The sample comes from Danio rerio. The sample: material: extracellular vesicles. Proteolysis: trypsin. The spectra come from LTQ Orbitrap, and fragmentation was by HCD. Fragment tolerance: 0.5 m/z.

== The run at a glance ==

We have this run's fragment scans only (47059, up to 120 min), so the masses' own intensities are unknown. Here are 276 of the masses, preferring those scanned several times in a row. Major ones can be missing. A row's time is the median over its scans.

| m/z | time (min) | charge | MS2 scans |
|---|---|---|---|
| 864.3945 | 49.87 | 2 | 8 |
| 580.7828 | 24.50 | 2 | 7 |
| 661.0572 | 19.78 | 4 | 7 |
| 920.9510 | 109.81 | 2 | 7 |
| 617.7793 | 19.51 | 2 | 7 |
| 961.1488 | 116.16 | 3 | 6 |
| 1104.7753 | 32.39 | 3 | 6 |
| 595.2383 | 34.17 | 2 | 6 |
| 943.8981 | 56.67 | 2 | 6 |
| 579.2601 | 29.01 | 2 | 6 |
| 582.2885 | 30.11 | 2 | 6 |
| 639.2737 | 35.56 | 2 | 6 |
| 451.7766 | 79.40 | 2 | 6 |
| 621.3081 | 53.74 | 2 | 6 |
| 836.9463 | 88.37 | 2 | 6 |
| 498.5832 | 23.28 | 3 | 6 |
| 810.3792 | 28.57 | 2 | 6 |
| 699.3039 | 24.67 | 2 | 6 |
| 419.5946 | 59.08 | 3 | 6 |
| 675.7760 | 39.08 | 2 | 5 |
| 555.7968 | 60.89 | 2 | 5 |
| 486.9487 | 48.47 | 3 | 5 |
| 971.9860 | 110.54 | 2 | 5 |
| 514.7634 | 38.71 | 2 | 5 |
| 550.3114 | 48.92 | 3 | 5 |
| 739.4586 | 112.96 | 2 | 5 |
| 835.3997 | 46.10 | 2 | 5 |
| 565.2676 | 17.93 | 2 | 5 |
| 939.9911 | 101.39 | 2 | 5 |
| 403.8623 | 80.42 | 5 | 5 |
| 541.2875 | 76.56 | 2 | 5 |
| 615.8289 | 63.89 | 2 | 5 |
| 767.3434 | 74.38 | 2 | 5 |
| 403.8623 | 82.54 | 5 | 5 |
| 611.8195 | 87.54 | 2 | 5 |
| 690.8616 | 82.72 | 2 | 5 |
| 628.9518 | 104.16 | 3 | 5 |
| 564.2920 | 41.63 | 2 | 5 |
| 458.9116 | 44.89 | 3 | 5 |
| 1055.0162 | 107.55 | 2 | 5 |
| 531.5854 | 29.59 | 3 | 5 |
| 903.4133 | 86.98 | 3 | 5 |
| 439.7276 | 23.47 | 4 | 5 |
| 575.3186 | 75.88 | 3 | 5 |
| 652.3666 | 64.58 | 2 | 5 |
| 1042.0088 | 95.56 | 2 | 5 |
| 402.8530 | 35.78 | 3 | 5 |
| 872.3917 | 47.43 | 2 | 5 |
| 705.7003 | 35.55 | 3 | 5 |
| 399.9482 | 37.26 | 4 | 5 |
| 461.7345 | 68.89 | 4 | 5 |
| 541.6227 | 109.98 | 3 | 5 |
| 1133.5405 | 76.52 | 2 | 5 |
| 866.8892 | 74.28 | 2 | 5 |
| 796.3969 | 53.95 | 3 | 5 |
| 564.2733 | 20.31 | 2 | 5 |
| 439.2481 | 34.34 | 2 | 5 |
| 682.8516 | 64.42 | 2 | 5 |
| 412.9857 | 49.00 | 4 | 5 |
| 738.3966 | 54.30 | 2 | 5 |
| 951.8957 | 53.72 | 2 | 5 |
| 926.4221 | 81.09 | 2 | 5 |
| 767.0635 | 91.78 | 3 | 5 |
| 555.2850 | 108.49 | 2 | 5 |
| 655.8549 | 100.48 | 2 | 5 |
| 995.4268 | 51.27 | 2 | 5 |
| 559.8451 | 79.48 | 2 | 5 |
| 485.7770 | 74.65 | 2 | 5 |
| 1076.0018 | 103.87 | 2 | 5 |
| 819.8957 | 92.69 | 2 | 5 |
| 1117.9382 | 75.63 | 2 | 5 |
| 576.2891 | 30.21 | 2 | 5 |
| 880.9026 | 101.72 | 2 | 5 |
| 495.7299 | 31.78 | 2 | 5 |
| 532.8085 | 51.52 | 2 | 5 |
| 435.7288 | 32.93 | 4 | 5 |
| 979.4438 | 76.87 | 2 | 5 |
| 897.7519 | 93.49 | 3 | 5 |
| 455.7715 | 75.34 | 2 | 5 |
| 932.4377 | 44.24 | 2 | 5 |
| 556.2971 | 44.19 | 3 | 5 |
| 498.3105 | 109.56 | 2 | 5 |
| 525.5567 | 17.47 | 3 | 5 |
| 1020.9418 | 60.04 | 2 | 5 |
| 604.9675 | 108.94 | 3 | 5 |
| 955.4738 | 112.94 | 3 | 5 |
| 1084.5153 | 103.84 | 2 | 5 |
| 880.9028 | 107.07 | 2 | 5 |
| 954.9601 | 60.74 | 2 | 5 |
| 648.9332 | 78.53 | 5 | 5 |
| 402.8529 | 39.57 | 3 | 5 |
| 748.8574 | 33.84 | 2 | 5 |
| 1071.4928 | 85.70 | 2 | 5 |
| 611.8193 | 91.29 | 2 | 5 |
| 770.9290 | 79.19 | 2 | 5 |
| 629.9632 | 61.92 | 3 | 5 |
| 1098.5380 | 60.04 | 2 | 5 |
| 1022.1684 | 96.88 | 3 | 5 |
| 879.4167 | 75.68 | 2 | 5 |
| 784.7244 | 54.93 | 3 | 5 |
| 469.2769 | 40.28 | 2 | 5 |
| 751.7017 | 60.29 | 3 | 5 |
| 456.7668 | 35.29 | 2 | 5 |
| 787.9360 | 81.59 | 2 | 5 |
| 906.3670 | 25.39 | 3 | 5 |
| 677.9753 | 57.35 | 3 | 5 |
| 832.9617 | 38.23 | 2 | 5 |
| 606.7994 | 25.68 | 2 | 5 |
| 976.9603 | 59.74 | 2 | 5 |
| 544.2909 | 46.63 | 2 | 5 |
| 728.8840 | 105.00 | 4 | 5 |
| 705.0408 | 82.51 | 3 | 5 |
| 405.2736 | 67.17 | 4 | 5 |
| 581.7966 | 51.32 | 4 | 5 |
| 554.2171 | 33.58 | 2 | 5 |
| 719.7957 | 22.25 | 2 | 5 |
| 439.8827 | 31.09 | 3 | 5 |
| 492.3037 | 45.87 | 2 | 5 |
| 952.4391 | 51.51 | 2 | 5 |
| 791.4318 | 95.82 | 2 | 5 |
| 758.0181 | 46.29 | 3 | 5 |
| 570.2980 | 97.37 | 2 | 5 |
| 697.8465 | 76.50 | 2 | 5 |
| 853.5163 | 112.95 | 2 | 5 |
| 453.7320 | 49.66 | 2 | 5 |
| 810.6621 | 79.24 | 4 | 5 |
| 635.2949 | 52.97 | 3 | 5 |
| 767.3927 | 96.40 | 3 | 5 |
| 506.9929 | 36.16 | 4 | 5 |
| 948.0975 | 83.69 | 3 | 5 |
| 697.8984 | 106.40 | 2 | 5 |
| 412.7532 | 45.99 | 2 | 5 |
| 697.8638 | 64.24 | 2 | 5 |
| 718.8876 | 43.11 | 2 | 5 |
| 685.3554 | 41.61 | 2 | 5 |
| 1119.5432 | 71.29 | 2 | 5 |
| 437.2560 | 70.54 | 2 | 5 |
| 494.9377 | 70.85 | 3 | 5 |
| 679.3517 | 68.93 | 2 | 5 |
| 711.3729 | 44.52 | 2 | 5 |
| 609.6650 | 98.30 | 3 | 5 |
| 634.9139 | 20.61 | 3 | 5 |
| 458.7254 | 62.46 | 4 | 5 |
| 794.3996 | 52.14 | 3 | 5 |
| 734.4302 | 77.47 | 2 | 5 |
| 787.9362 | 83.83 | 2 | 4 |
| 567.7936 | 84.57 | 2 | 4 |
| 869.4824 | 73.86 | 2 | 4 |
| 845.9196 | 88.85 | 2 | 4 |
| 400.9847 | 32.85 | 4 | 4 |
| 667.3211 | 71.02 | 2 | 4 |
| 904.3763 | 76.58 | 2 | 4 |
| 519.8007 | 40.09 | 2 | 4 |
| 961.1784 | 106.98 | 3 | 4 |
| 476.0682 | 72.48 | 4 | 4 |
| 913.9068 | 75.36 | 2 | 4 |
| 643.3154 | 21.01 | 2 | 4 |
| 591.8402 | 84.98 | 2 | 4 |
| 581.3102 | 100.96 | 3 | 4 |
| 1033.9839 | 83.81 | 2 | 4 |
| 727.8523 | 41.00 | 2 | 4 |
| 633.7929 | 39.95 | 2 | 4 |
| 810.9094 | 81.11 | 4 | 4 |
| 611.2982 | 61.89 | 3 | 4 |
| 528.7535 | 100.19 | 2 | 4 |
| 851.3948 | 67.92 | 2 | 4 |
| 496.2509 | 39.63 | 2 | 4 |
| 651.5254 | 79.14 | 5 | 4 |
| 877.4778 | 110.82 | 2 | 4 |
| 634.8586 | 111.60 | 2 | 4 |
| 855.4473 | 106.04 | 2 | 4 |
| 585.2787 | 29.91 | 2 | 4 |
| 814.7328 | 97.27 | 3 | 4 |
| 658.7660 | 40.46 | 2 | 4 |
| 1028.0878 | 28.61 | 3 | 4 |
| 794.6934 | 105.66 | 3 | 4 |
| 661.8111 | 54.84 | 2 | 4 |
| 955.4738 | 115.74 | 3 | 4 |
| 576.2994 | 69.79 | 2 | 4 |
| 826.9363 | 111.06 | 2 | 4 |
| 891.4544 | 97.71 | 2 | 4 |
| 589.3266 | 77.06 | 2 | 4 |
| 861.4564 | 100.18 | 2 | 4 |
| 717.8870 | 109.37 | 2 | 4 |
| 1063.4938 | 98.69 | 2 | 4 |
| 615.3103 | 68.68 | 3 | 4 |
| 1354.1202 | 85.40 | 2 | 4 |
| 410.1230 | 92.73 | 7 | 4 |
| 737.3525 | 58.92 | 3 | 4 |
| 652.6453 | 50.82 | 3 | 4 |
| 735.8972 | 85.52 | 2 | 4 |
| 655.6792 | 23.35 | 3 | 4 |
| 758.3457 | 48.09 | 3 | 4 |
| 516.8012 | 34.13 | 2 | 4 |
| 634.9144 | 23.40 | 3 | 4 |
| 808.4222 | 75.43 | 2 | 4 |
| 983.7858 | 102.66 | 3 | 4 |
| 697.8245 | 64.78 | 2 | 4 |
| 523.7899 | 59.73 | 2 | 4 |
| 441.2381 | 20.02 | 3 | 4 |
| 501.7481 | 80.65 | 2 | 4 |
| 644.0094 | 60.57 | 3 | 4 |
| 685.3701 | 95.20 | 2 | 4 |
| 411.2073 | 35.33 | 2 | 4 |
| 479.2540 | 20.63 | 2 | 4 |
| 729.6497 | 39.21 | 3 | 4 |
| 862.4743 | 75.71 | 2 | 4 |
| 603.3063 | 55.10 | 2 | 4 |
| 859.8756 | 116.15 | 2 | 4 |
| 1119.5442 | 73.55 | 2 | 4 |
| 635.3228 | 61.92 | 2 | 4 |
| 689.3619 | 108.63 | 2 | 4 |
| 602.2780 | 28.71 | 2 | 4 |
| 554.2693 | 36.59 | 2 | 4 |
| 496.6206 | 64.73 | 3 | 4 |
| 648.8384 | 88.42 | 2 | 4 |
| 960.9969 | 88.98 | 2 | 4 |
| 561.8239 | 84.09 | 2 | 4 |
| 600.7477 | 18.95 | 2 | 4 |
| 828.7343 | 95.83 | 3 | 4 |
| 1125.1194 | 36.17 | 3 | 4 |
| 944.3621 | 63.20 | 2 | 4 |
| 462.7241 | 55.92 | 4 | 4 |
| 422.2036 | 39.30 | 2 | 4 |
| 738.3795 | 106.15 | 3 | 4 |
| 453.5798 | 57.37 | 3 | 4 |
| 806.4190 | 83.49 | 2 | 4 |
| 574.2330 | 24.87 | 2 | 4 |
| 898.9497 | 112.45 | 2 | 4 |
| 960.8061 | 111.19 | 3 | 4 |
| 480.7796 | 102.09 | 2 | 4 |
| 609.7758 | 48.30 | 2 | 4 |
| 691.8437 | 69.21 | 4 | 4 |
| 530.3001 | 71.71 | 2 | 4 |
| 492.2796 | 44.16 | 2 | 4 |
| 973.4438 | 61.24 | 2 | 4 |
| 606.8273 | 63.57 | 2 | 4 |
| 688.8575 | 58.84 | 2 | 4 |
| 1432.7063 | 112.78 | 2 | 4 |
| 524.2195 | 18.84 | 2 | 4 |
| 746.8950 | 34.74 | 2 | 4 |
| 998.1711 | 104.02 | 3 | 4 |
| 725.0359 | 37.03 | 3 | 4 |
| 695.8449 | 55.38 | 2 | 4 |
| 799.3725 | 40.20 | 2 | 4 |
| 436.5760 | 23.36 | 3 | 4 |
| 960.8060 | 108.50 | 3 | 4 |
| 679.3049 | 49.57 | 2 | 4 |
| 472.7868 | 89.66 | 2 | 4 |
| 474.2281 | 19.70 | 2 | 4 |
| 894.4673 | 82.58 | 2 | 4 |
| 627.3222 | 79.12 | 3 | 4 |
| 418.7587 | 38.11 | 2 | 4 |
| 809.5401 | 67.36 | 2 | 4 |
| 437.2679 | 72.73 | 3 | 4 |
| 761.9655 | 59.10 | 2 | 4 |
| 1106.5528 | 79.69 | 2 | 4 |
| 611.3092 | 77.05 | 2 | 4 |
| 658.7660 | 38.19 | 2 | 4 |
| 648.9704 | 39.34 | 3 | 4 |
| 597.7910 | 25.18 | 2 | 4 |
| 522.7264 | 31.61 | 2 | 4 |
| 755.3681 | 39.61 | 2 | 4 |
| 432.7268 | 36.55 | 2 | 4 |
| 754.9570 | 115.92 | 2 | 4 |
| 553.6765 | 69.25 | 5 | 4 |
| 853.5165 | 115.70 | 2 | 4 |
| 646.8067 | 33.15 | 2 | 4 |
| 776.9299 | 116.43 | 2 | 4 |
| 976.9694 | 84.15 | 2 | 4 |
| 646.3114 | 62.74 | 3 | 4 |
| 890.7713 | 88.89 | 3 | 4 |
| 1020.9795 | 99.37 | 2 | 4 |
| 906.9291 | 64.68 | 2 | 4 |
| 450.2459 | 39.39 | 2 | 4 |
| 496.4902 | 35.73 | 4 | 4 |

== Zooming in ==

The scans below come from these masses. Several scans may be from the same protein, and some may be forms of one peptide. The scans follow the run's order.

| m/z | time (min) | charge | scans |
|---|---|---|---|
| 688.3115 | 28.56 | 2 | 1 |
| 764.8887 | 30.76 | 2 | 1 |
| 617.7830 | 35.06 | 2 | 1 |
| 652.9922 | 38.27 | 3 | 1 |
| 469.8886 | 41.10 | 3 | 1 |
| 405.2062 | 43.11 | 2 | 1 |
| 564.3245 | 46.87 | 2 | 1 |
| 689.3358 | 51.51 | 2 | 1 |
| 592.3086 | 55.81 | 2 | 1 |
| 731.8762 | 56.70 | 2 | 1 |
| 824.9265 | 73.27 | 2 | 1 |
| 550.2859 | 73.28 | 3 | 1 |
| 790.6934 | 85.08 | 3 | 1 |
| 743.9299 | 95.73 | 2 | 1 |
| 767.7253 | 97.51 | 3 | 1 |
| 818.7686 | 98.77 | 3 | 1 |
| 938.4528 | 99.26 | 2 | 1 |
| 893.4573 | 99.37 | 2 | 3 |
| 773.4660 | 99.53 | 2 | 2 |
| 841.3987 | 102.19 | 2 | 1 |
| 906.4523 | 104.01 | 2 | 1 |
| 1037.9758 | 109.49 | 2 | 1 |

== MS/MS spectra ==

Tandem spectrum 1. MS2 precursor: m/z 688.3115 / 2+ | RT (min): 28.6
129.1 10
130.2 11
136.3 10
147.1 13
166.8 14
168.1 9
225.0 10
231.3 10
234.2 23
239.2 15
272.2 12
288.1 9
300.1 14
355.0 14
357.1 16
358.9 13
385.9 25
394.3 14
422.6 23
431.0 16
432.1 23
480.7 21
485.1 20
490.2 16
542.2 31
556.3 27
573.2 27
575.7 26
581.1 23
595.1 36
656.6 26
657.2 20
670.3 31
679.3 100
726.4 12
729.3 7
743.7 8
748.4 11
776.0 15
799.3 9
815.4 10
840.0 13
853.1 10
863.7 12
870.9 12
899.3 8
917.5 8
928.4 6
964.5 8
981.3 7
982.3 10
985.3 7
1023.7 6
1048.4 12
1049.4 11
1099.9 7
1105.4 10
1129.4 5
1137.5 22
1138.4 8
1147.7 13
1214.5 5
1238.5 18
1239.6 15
Assigned peaks:
mz,ion
147.1,y1 +K
234.2,y2 +S
394.3,y3 +C[Carbamidomethyl]
1137.5,y10
1238.5,y11 +T
239.2,b2 +HT
982.3,b9
129.1,y1-H2O
130.2,y1-NH3
964.5,b9-H2O
542.2,a5
679.3,p-H2O 2+
1138.4,y10 iso1
1239.6,y11 iso1
Top hit: HTDTDVLEAC[Carbamidomethyl]SK
Match confidence: 75%
Alternatives: none

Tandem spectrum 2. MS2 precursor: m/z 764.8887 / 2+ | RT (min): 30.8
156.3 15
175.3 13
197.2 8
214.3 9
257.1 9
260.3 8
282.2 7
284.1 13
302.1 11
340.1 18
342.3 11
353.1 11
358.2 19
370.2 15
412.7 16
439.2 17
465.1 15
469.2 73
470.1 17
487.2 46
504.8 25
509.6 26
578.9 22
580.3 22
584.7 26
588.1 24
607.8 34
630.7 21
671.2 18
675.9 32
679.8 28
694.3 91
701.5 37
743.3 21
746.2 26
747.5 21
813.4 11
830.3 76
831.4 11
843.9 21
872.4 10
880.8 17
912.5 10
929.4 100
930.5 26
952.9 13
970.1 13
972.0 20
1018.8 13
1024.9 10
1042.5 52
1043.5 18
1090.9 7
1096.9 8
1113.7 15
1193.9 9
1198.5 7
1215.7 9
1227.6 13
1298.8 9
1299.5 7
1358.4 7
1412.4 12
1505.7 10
Assigned peaks:
mz,ion
743.3,y6
830.3,y7 +S
929.4,y8 +V
1042.5,y9 +I
1113.7,y10 +A
1227.6,y11 +N
1298.8,y12 +A
302.1,b3 +ETA
813.4,y7-NH3
912.5,y8-NH3
284.1,b3-H2O
1198.5,a12
469.2,b5-H2O or y4-H2O
487.2,y4 or b5
831.4,y7 iso1
930.5,y8 iso1
1043.5,y9 iso1
Top hit: ETANAIVSQQSPQR
Match confidence: 99%
Alternatives: none

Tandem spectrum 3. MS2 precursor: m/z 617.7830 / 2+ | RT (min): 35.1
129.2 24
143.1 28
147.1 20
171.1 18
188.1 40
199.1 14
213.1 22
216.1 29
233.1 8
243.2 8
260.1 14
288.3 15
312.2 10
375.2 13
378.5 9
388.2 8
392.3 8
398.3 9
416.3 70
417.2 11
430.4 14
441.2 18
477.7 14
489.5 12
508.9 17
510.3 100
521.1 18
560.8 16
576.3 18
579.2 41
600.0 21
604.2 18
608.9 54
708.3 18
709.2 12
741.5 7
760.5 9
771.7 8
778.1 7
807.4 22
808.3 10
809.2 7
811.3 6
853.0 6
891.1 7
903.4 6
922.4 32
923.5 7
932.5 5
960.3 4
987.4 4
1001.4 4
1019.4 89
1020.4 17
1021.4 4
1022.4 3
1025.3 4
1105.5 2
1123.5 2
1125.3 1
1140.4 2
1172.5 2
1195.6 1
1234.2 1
Assigned peaks:
mz,ion
147.1,y1 +K
416.3,y4 +PGD
579.2,y5 +Y
708.3,y6 +E
807.4,y7 +V
922.4,y8 +D
1019.4,y9 +P
510.3,y9 2+
560.8,y10 2+ +T
216.1,b2 +NT
129.2,y1-H2O
1001.4,y9-H2O
199.1,b2-NH3
188.1,a2
608.9,p-H2O 2+
417.2,y4 iso1
808.3,y7 iso1
923.5,y8 iso1
1020.4,y9 iso1
Top hit: NTPDVEYPGDK
Match confidence: 99%
Alternatives: none

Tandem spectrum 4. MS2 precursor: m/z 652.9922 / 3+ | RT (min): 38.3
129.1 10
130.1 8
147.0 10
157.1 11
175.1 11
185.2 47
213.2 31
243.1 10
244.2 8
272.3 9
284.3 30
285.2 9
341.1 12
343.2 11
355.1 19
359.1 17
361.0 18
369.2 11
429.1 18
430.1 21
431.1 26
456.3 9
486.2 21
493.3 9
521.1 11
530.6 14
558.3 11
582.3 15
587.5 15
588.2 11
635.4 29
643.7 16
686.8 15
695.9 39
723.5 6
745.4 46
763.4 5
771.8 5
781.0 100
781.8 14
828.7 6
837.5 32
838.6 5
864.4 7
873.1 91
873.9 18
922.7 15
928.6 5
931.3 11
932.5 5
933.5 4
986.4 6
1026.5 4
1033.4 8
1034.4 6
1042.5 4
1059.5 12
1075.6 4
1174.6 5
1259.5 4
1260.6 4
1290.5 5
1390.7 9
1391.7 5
Assigned peaks:
mz,ion
175.1,y1 +R
486.2,y4 +HSS
931.3,y8
1059.5,y9 +K
530.6,y9 2+
1174.6,y10 +D
588.2,y10 2+
1390.7,y12 +TD
695.9,y12 2+
745.4,y13 2+ +V
781.0,y14 2+ +A
837.5,y15 2+ +I
873.1,y16 2+ +A
582.3,y16 3+
922.7,y17 2+ +V
213.2,b2 +LV
284.3,b3 +A
1026.5,b10
635.4,b12 2+ +DQ
157.1,y1-H2O
1042.5,y9-NH3
686.8,y12-H2O 2+
771.8,y14-H2O 2+
185.2,a2
369.2,a4
932.5,y8 iso1
1391.7,y12 iso1
Top hit: LVAIAVTDDKDQSDHSSR
Match confidence: 99%
Alternatives: none

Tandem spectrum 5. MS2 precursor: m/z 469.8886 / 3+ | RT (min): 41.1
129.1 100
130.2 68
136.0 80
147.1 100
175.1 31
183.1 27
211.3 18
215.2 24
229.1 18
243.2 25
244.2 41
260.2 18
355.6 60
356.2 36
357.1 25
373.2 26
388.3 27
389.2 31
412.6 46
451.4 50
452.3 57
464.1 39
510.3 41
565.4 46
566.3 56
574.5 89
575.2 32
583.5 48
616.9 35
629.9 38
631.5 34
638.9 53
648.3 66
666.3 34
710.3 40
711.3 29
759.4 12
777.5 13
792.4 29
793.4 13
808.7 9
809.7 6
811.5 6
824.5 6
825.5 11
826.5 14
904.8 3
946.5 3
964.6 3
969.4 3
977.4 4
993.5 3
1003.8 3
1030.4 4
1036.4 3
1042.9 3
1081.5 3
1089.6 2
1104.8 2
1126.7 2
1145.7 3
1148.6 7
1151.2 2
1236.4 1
Assigned peaks:
mz,ion
147.1,y1 +K
777.5,b8
129.1,y1-H2O
759.4,b8-H2O
260.2,y2 or b3
389.2,y3 or b4
510.3,y9 2+ or b10 2+
574.5,b11 2+ or y10 2+
631.5,y5 or b12 2+
464.1,p-H2O 3+
Top hit: STAETDGDELEIK
Match confidence: 95%
Alternatives: none

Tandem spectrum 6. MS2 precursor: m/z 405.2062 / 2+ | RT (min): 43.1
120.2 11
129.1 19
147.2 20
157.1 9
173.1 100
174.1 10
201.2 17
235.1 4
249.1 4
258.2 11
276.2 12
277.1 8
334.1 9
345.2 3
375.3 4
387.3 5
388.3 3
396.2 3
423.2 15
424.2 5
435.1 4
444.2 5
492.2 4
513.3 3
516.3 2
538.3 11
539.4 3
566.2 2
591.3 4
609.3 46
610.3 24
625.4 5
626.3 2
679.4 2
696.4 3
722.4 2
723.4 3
Assigned peaks:
mz,ion
147.2,y1 +K
276.2,y2 +E
423.2,y3 +F
538.3,y4 +D
609.3,y5 +A
722.4,y6 +L
201.2,b2 +SL
387.3,b4 +AD
129.1,y1-H2O
258.2,y2-H2O
591.3,y5-H2O
516.3,b5-H2O
173.1,a2
120.2,F immonium
424.2,y3 iso1
539.4,y4 iso1
610.3,y5 iso1
Top hit: SLADFEK
Match confidence: 98%
Alternatives: none

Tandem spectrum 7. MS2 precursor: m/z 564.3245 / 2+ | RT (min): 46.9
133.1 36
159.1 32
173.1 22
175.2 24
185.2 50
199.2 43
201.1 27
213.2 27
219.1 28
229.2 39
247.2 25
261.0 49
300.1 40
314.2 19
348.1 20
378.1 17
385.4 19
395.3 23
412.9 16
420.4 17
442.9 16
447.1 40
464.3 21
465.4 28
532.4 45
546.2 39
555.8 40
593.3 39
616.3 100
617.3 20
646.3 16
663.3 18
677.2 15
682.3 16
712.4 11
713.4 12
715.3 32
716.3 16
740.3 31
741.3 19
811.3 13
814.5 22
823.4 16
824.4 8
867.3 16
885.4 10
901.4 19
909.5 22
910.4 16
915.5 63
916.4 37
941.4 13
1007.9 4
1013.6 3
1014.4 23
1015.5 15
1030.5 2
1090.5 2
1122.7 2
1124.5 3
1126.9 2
Assigned peaks:
mz,ion
175.2,y1 +R
616.3,y5
715.3,y6 +V
814.5,y7 +V
915.5,y8 +T
1014.4,y9 +V
213.2,b2 +IV
314.2,b3 +T
395.3,b4-H2O
185.2,a2
385.4,a4
617.3,y5 iso1
716.3,y6 iso1
916.4,y8 iso1
1015.5,y9 iso1
Top hit: IVTVVPQDTR
Match confidence: 99%
Alternatives: none

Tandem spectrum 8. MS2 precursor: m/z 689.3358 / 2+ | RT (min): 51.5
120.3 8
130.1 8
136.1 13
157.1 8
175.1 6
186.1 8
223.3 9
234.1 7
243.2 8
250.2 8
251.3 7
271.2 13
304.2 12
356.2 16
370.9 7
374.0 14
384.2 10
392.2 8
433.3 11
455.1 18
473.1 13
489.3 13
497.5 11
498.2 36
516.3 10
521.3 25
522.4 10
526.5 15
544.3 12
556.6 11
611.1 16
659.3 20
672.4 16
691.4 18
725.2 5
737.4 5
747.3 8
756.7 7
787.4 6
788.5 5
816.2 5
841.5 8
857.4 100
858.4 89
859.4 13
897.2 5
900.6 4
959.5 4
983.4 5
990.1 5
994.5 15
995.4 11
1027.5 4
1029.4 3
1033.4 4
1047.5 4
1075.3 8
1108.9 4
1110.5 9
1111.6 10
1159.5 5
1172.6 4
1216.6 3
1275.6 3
Assigned peaks:
mz,ion
175.1,y1 +R
304.2,y2 +E
433.3,y3 +E
659.3,y5 +PE
857.4,y7 +PT
994.5,y8 +H
498.2,y8 2+
611.1,y10 2+ +LL
271.2,b2 +[Acetyl]-DL
384.2,b3 +L
521.3,b4 +H
157.1,y1-H2O
544.3,y4-H2O
130.1,a1
243.2,a2
356.2,a3
691.4,a6
522.4,b4 iso1
995.4,y8 iso1
Top hit: [Acetyl]-DLLHPTPEEER
Match confidence: 75%
Alternatives: none

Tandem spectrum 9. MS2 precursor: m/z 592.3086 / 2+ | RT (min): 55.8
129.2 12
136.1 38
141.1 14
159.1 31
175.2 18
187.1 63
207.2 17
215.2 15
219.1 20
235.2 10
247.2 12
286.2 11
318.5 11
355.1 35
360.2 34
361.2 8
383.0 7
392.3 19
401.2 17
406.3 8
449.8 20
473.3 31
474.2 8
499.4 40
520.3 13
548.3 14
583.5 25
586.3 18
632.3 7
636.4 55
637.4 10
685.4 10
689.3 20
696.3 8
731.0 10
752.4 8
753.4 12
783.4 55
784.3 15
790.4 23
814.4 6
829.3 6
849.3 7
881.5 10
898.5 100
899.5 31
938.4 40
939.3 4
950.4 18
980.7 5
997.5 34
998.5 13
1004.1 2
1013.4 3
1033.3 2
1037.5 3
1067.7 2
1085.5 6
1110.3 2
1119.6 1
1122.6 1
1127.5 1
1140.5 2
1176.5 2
Assigned peaks:
mz,ion
175.2,y1 +R
360.2,y3 +GK
473.3,y4 +L
636.4,y5 +Y
783.4,y6 +F
392.3,y6 2+
898.5,y7 +D
449.8,y7 2+
997.5,y8 +V
499.4,y8 2+
187.1,b2 +GE
286.2,b3 +V
401.2,b4 +D
548.3,b5 +F
159.1,a2
881.5,b8 or y7-NH3
583.5,p-H2O 2+
136.1,Y immonium
361.2,y3 iso1
474.2,y4 iso1
637.4,y5 iso1
784.3,y6 iso1
899.5,y7 iso1
998.5,y8 iso1
Top hit: GEVDFYLGKR
Match confidence: 99%
Alternatives: none

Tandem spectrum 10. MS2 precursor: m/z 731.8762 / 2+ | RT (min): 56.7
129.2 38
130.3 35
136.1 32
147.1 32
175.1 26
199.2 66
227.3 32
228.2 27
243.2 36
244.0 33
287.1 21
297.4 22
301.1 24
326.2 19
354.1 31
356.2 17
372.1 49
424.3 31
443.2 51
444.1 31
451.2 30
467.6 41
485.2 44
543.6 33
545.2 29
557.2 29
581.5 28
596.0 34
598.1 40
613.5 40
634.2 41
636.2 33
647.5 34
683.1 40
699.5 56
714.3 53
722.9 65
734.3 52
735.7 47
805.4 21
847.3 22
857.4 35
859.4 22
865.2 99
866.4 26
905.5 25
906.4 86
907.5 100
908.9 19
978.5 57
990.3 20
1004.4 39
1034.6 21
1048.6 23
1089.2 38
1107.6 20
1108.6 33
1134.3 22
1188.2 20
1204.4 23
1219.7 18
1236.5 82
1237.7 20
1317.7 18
Assigned peaks:
mz,ion
147.1,y1 +K
647.5,y5
734.3,y6 +S
865.2,y7 +M
978.5,y8 +I
1107.6,y9 +E
1236.5,y10 +E
227.3,b2 +LL
356.2,b3 +E
485.2,b4 +E
598.1,b5 +I
129.2,y1-H2O
243.2,y2-H2O
847.3,y7-H2O
545.2,y9-H2O 2+
199.2,a2
722.9,p-H2O 2+
866.4,y7 iso1
Top hit: LLEEIMSEKENK
Match confidence: 99%
Alternatives: none

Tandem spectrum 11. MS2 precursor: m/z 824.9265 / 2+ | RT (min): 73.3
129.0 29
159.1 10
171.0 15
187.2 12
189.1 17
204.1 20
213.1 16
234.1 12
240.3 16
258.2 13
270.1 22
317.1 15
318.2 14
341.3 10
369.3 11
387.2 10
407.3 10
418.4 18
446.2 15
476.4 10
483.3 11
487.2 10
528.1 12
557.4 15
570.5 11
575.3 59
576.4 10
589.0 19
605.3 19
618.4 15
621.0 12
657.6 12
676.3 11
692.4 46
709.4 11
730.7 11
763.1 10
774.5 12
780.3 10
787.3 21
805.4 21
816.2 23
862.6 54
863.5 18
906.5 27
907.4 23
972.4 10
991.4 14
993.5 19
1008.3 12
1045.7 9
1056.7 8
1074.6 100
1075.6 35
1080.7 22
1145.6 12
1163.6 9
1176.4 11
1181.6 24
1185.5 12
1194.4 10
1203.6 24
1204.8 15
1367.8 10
Assigned peaks:
mz,ion
204.1,y2 +GK
317.1,y3 +I
618.4,y6 +SLT
862.6,y8 +PF
1074.6,y10 +PD
1203.6,y11 +E
774.5,y14 2+ +SEK
189.1,b2 +TS
318.2,b3 +E
446.2,b4 +K
575.3,b5 +E
787.3,b7 +PD
187.2,y2-NH3
171.0,b2-H2O
557.4,b5-H2O
816.2,p-H2O 2+
576.4,b5 iso1
863.5,y8 iso1
1075.6,y10 iso1
1204.8,y11 iso1
Top hit: TSEKEPDPFSLTIGK
Match confidence: 99%
Alternatives: none

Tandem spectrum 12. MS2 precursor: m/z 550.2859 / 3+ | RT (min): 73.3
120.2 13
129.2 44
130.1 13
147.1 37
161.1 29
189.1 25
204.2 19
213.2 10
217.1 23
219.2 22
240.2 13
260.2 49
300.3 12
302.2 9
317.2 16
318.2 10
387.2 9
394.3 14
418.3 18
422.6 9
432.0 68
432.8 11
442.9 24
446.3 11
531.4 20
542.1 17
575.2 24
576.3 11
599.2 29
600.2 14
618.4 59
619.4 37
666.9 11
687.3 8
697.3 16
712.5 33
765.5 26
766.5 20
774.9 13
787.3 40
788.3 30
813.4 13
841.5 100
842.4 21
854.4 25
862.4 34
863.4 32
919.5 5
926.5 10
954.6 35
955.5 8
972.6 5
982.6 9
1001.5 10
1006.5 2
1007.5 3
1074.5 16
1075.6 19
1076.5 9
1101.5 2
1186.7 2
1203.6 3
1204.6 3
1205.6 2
Same neutral mass as scan 11, at another charge and at about the same time. Shared peaks include scan 11's b7, y2, y3, y6, y8, y10, y11 and y14 2+.
Assigned peaks:
mz,ion
147.1,y1 +K
204.2,y2 +G
317.2,y3 +I
418.3,y4 +T
531.4,y5 +L
618.4,y6 +S
765.5,y7 +F
862.4,y8 +P
432.0,y8 2+
1074.5,y10 +PD
1203.6,y11 +E
774.9,y14 2+ +SEK
189.1,b2 +TS
446.3,b4 +EK
575.2,b5 +E
787.3,b7 +PD
394.3,b7 2+
442.9,b8 2+ +P
129.2,y1-H2O
1186.7,y11-NH3
1101.5,b10-NH3
161.1,a2
120.2,F immonium
576.3,b5 iso1
Top hit: TSEKEPDPFSLTIGK
Match confidence: 99%
Alternatives: none

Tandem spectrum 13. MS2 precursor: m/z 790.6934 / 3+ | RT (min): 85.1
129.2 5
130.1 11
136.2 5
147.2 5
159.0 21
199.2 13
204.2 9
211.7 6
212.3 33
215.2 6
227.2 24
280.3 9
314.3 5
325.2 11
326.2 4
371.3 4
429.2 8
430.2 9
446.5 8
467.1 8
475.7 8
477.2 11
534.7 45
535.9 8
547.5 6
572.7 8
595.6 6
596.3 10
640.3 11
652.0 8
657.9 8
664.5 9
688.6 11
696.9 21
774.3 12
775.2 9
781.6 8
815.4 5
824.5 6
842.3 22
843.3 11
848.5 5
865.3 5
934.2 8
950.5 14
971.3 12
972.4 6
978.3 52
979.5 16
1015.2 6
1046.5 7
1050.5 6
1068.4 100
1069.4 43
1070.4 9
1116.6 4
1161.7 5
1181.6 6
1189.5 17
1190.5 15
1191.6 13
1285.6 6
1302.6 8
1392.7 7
Assigned peaks:
mz,ion
204.2,y2 +GK
477.2,y5 +SSV
640.3,y6 +Y
842.3,y8 +SD
971.3,y9 +E
1068.4,y10 +P
534.7,y10 2+
1181.6,y11 +L
1392.7,y13 +PN
696.9,y13 2+
430.2,b3 +YEH
978.3,b7
1189.5,b9 +PN
1302.6,b10 +L
652.0,b10 2+
824.5,y8-H2O
774.3,b6-H2O
159.0,W immonium
843.3,y8 iso1
972.4,y9 iso1
979.5,b7 iso1
1069.4,y10 iso1
1190.5,b9 iso1
Top hit: YEHQSFWPNLPESDYSSVGK
Match confidence: 99%
Alternatives: none

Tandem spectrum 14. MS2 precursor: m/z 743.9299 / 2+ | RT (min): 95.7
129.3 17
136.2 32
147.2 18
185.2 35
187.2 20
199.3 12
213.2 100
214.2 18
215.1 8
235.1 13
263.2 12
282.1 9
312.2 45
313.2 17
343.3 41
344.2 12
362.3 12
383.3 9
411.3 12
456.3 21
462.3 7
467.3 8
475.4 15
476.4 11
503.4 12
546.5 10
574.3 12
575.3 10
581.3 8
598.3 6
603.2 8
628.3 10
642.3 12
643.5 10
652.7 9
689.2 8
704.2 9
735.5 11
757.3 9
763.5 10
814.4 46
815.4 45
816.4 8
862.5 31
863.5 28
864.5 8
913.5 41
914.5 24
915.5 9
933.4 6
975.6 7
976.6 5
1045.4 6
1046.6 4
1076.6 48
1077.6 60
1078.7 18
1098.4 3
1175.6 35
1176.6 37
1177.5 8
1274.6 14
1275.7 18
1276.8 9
Assigned peaks:
mz,ion
147.2,y1 +K
343.3,y3 +PV
456.3,y4 +L
642.3,y6 +GE
757.3,y7 +D
814.4,y8 +G
913.5,y9 +V
1076.6,y10 +Y
1175.6,y11 +V
1274.6,y12 +V
213.2,b2 +VL
312.2,b3 +V
411.3,b4 +V
574.3,b5 +Y
185.2,a2
383.3,a4
136.2,Y immonium
914.5,y9 iso1
Top hit: VLVVYVGDGELPVK
Match confidence: 99%
Alternatives: none

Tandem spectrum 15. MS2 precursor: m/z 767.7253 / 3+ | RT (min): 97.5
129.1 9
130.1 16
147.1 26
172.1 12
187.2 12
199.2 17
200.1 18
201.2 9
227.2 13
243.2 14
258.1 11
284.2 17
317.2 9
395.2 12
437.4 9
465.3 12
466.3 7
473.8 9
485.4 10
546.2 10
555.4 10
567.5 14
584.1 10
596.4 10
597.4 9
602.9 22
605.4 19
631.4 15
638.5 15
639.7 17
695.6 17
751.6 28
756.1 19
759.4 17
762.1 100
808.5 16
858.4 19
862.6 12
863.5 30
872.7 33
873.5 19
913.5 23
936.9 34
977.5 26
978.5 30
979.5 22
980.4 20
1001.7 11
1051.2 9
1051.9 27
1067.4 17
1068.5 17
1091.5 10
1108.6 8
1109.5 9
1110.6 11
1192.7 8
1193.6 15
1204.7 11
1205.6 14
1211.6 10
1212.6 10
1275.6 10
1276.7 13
Assigned peaks:
mz,ion
147.1,y1 +K
317.2,y3 +AV
1067.4,y9
1204.7,y10 +H
602.9,y10 2+
1275.6,y11 +A
638.5,y11 2+
751.6,y13 2+ +LL
872.7,y15 2+ +EI
936.9,y16 2+ +Q
1051.9,y18 2+ +TE
200.1,b2 +QA
913.5,b8
129.1,y1-H2O
130.1,y1-NH3
284.2,b3-NH3
172.1,a2
762.1,p-H2O 3+
Top hit: QATEQEILLAHSEEYLEAVK
Match confidence: 99%
Alternatives: none

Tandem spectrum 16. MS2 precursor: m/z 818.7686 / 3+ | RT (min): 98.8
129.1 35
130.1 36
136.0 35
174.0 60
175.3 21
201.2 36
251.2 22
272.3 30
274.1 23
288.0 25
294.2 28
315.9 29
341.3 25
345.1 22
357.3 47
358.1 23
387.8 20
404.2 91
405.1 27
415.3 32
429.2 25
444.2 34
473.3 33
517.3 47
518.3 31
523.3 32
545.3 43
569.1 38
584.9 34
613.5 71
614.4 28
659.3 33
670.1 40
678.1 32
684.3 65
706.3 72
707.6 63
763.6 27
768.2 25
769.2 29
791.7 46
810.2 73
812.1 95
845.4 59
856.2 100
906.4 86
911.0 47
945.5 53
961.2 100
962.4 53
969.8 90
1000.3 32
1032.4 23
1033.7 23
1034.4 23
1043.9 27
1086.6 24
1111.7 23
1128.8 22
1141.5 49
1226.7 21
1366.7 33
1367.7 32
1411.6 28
Assigned peaks:
mz,ion
288.0,y2 +LR
345.1,y3 +G
473.3,y4 +Q
294.2,y5 2+ +L
415.3,y7 2+ +KD
1043.9,y9 +VD
1366.7,y12 +PLI
791.7,y14 2+ +SK
856.2,y15 2+ +E
969.8,y17 2+ +QV
1141.5,y20 2+ +DDI
174.0,b1 +[Acetyl]-M
404.2,b3 +DD
517.3,b4 +I
1411.6,b12
706.3,b12 2+
405.1,b3 iso1
1367.7,y12 iso1
Top hit: [Acetyl]-MDDIQVESKPLIVDKDLQGLR
Match confidence: 99%
Alternatives: none

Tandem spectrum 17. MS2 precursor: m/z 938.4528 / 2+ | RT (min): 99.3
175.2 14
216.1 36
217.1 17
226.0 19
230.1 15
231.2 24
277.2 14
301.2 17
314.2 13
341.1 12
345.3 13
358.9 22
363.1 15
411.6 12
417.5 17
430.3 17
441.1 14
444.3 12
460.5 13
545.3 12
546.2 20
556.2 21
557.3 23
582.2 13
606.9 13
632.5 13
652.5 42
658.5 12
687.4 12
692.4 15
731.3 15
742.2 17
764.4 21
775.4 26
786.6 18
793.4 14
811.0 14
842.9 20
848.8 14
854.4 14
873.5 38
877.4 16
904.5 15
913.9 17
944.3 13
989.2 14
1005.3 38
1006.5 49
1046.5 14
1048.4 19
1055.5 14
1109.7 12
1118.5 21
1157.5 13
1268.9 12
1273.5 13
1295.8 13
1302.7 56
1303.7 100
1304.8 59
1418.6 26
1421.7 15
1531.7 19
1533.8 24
Assigned peaks:
mz,ion
430.3,y4
545.3,y5 +D
775.4,y7 +MV
904.5,y8 +E
1005.3,y9 +T
1118.5,y10 +L
1302.7,y12 +PS
1531.7,y14 +ND
216.1,b2 +NT
345.3,b3 +E
314.2,y3-NH3
441.1,b4-H2O
556.2,b5-H2O
557.3,b5-NH3
854.4,b8-NH3
546.2,a5
1418.6,a13
Top hit: NTENDPSLTEMVDVAIK
Match confidence: 99%
Alternatives: none

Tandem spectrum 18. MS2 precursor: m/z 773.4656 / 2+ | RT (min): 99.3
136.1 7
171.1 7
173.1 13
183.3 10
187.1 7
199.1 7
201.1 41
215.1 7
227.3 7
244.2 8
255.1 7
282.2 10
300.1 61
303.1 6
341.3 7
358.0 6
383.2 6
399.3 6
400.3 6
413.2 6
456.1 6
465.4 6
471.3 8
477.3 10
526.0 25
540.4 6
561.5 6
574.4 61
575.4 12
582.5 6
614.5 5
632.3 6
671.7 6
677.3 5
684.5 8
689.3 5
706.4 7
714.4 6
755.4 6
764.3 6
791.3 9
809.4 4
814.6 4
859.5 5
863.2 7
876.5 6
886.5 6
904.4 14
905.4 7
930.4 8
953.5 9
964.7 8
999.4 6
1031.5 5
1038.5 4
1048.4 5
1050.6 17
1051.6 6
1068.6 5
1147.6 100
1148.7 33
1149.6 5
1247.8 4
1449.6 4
Assigned peaks:
mz,ion
244.2,y2 +PK
953.5,y9
477.3,y9 2+
1050.6,y10 +P
526.0,y10 2+
1147.6,y11 +P
574.4,y11 2+
201.1,b2 +TV
300.1,b3 +V
399.3,b4 +V
183.3,b2-H2O
282.2,b3-H2O
173.1,a2
1051.6,y10 iso1
1148.7,y11 iso1
Top hit: TVVVPPPGVELTLPK
Match confidence: 99%
Alternatives: none

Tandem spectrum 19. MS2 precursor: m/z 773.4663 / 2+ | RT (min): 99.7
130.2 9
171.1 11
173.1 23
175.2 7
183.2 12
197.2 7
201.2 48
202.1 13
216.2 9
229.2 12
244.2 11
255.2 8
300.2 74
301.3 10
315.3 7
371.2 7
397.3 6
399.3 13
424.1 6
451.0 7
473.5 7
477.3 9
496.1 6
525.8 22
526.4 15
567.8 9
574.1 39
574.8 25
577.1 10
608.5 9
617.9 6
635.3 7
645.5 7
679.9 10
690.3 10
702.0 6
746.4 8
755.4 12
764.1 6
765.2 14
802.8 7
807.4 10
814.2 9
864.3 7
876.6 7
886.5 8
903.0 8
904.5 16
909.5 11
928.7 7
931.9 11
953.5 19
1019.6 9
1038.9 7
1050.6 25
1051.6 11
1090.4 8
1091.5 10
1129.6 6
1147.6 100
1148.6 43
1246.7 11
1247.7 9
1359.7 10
Same precursor as scan 18 and at about the same time. Shared peaks include scan 18's b4, y2, y9, y9 2+, y10, y10 2+, y11 and y11 2+.
Assigned peaks:
mz,ion
244.2,y2 +PK
953.5,y9
477.3,y9 2+
1050.6,y10 +P
525.8,y10 2+
1147.6,y11 +P
574.1,y11 2+
1246.7,y12 +V
201.2,b2 +TV
300.2,b3 +V
399.3,b4 +V
690.3,b7 +PPP
130.2,y1-NH3
1129.6,y11-H2O
183.2,b2-H2O
173.1,a2
371.2,a4
1051.6,y10 iso1
1148.6,y11 iso1
1247.7,y12 iso1
Top hit: TVVVPPPGVELTLPK
Match confidence: 99%
Alternatives: none

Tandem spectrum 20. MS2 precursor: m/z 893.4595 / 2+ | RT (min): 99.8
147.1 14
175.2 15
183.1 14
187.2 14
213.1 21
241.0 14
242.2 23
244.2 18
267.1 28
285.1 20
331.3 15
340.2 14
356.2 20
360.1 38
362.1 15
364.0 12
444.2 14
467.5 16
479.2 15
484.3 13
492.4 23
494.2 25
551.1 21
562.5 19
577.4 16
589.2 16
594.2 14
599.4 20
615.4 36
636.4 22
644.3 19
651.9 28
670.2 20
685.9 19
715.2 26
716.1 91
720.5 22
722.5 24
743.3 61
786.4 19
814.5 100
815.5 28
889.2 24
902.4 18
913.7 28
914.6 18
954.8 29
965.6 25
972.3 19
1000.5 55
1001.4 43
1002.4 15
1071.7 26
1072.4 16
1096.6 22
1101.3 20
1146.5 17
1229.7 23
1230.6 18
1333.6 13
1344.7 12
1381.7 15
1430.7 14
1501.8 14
Assigned peaks: no ion series assigned
Top hit: unassigned

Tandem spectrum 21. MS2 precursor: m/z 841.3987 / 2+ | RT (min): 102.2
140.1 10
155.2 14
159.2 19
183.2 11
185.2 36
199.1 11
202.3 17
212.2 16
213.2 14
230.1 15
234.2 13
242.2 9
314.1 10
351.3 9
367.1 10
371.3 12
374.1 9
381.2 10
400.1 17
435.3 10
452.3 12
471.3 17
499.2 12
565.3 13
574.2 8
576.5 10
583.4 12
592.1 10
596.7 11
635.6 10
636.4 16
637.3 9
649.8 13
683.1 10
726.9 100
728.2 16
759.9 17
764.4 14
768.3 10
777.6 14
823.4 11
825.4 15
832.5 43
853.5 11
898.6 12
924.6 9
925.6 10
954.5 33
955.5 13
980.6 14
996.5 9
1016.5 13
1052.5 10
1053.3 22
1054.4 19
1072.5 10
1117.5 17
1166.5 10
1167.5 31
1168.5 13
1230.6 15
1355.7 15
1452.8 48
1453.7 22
Assigned peaks:
mz,ion
234.2,y2 +SK
381.2,y3 +F
452.3,y4 +A
583.4,y5 +M
825.4,y7 +EL
954.5,y8 +E
1053.3,y9 +V
1167.5,y10 +N
649.8,y11 2+ +M
1355.7,y12 +G
1452.8,y13 +P
726.9,y13 2+
777.6,y14 2+ +T
230.1,b2 +QT
728.2,b7
1230.6,b11
435.3,y4-NH3
565.3,y5-H2O
212.2,b2-H2O
367.1,b4-NH3
202.3,a2
832.5,p-H2O 2+
955.5,y8 iso1
1168.5,y10 iso1
1453.7,y13 iso1
Top hit: QTPGMNVEELMAFSK
Match confidence: 99%
Alternatives: none

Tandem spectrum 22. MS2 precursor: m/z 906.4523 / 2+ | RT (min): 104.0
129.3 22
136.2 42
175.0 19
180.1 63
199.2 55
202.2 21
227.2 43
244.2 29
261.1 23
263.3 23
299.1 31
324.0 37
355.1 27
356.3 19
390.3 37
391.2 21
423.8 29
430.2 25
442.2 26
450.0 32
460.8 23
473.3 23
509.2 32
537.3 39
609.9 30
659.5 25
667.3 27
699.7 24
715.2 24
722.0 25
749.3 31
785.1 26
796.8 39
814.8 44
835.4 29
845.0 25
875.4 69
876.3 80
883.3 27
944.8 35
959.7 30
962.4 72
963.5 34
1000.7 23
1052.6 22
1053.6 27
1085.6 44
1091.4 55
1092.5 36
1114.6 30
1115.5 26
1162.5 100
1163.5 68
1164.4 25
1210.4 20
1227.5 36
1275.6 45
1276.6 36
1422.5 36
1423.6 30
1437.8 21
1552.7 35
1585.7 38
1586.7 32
Assigned peaks:
mz,ion
175.0,y1 +R
875.4,y7
962.4,y8 +S
1091.4,y9 +E
1162.5,y10 +A
1275.6,y11 +L
1422.5,y12 +F
1585.7,y13 +Y
227.2,b2 +LI
390.3,b3 +Y
537.3,b4 +F
244.2,y2-H2O
199.2,a2
136.2,Y immonium
963.5,y8 iso1
1092.5,y9 iso1
1163.5,y10 iso1
1276.6,y11 iso1
1423.6,y12 iso1
1586.7,y13 iso1
Top hit: LIYFLAESPDQLC[Carbamidomethyl]SR
Match confidence: 99%
Alternatives: none

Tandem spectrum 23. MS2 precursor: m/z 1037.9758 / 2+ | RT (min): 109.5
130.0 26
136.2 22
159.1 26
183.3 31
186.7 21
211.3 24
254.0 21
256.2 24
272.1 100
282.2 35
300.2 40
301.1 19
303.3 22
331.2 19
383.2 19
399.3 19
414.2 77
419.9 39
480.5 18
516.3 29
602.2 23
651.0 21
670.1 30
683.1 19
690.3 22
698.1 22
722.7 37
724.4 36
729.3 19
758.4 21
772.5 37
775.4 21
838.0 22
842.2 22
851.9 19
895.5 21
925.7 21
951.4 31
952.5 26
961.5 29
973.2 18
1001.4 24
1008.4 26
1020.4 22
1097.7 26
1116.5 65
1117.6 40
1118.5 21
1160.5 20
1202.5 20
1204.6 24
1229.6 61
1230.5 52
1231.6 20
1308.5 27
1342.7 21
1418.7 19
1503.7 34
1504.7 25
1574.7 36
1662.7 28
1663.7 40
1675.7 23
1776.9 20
Assigned peaks:
mz,ion
1001.4,y9
1116.5,y10 +D
1229.6,y11 +L
1342.7,y12 +L
838.0,y15 2+ +TAC[Carbamidomethyl]
300.2,b2 +WI
130.0,y1-NH3
282.2,b2-H2O
383.2,b3-H2O
272.1,a2
136.2,Y immonium
1117.6,y10 iso1
1230.5,y11 iso1
Top hit: WITTAC[Carbamidomethyl]LLDYDTMASADK
Match confidence: 90%
Alternatives: none

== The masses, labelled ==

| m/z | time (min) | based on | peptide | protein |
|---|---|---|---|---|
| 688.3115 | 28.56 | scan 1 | HTDTDVLEAC[Carbamidomethyl]SK (uncertain) | stag2b, if the peptide is right |
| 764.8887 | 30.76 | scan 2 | ETANAIVSQQSPQR | rfc3 |
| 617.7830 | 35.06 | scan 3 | NTPDVEYPGDK | alpl |
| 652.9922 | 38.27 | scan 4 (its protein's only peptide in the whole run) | LVAIAVTDDKDQSDHSSR | tmx3b (rests on one peptide) |
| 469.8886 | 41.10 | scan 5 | STAETDGDELEIK | si:ch211-266g18.10 |
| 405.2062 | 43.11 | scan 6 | SLADFEK | psmd11b (or a close relative) |
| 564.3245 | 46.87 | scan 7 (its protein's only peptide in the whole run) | IVTVVPQDTR | elp1 (rests on one peptide) |
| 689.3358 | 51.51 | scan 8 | [Acetyl]-DLLHPTPEEER (uncertain) | rps27.1, if the peptide is right |
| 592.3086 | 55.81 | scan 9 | GEVDFYLGKR | rpl35a |
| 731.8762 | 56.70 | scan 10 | LLEEIMSEKENK | ddx5 |
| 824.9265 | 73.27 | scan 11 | TSEKEPDPFSLTIGK | pfn1 |
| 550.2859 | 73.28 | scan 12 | TSEKEPDPFSLTIGK | pfn1 |
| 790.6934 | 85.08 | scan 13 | YEHQSFWPNLPESDYSSVGK | hdac10 |
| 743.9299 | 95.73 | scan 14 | VLVVYVGDGELPVK | hdac10 |
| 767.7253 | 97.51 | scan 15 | QATEQEILLAHSEEYLEAVK | hdac10 |
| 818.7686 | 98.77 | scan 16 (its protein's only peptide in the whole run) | [Acetyl]-MDDIQVESKPLIVDKDLQGLR | ndrg1a (rests on one peptide) |
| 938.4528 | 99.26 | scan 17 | NTENDPSLTEMVDVAIK | alpl |
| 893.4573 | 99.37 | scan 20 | unknown | - |
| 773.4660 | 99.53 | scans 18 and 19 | TVVVPPPGVELTLPK | hdac10 |
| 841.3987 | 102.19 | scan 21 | QTPGMNVEELMAFSK | hdac10 |
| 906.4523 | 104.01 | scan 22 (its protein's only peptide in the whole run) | LIYFLAESPDQLC[Carbamidomethyl]SR | ncapd2 (rests on one peptide) |
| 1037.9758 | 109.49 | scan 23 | WITTAC[Carbamidomethyl]LLDYDTMASADK | sf3b3 |

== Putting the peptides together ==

- Scans 3 and 17: 2 peptides of Alkaline phosphatase (alpl, F1Q5B5). These scans cover residues 267-277 and 338-354 of its 561 residues.
- Scans 13, 14, 15, 18, 19 and 21: 5 peptides of Polyamine deacetylase HDAC10 (hdac10, F1QCV2). These scans cover residues 56-90, 199-218, 415-429 and 510-523 of its 675 residues.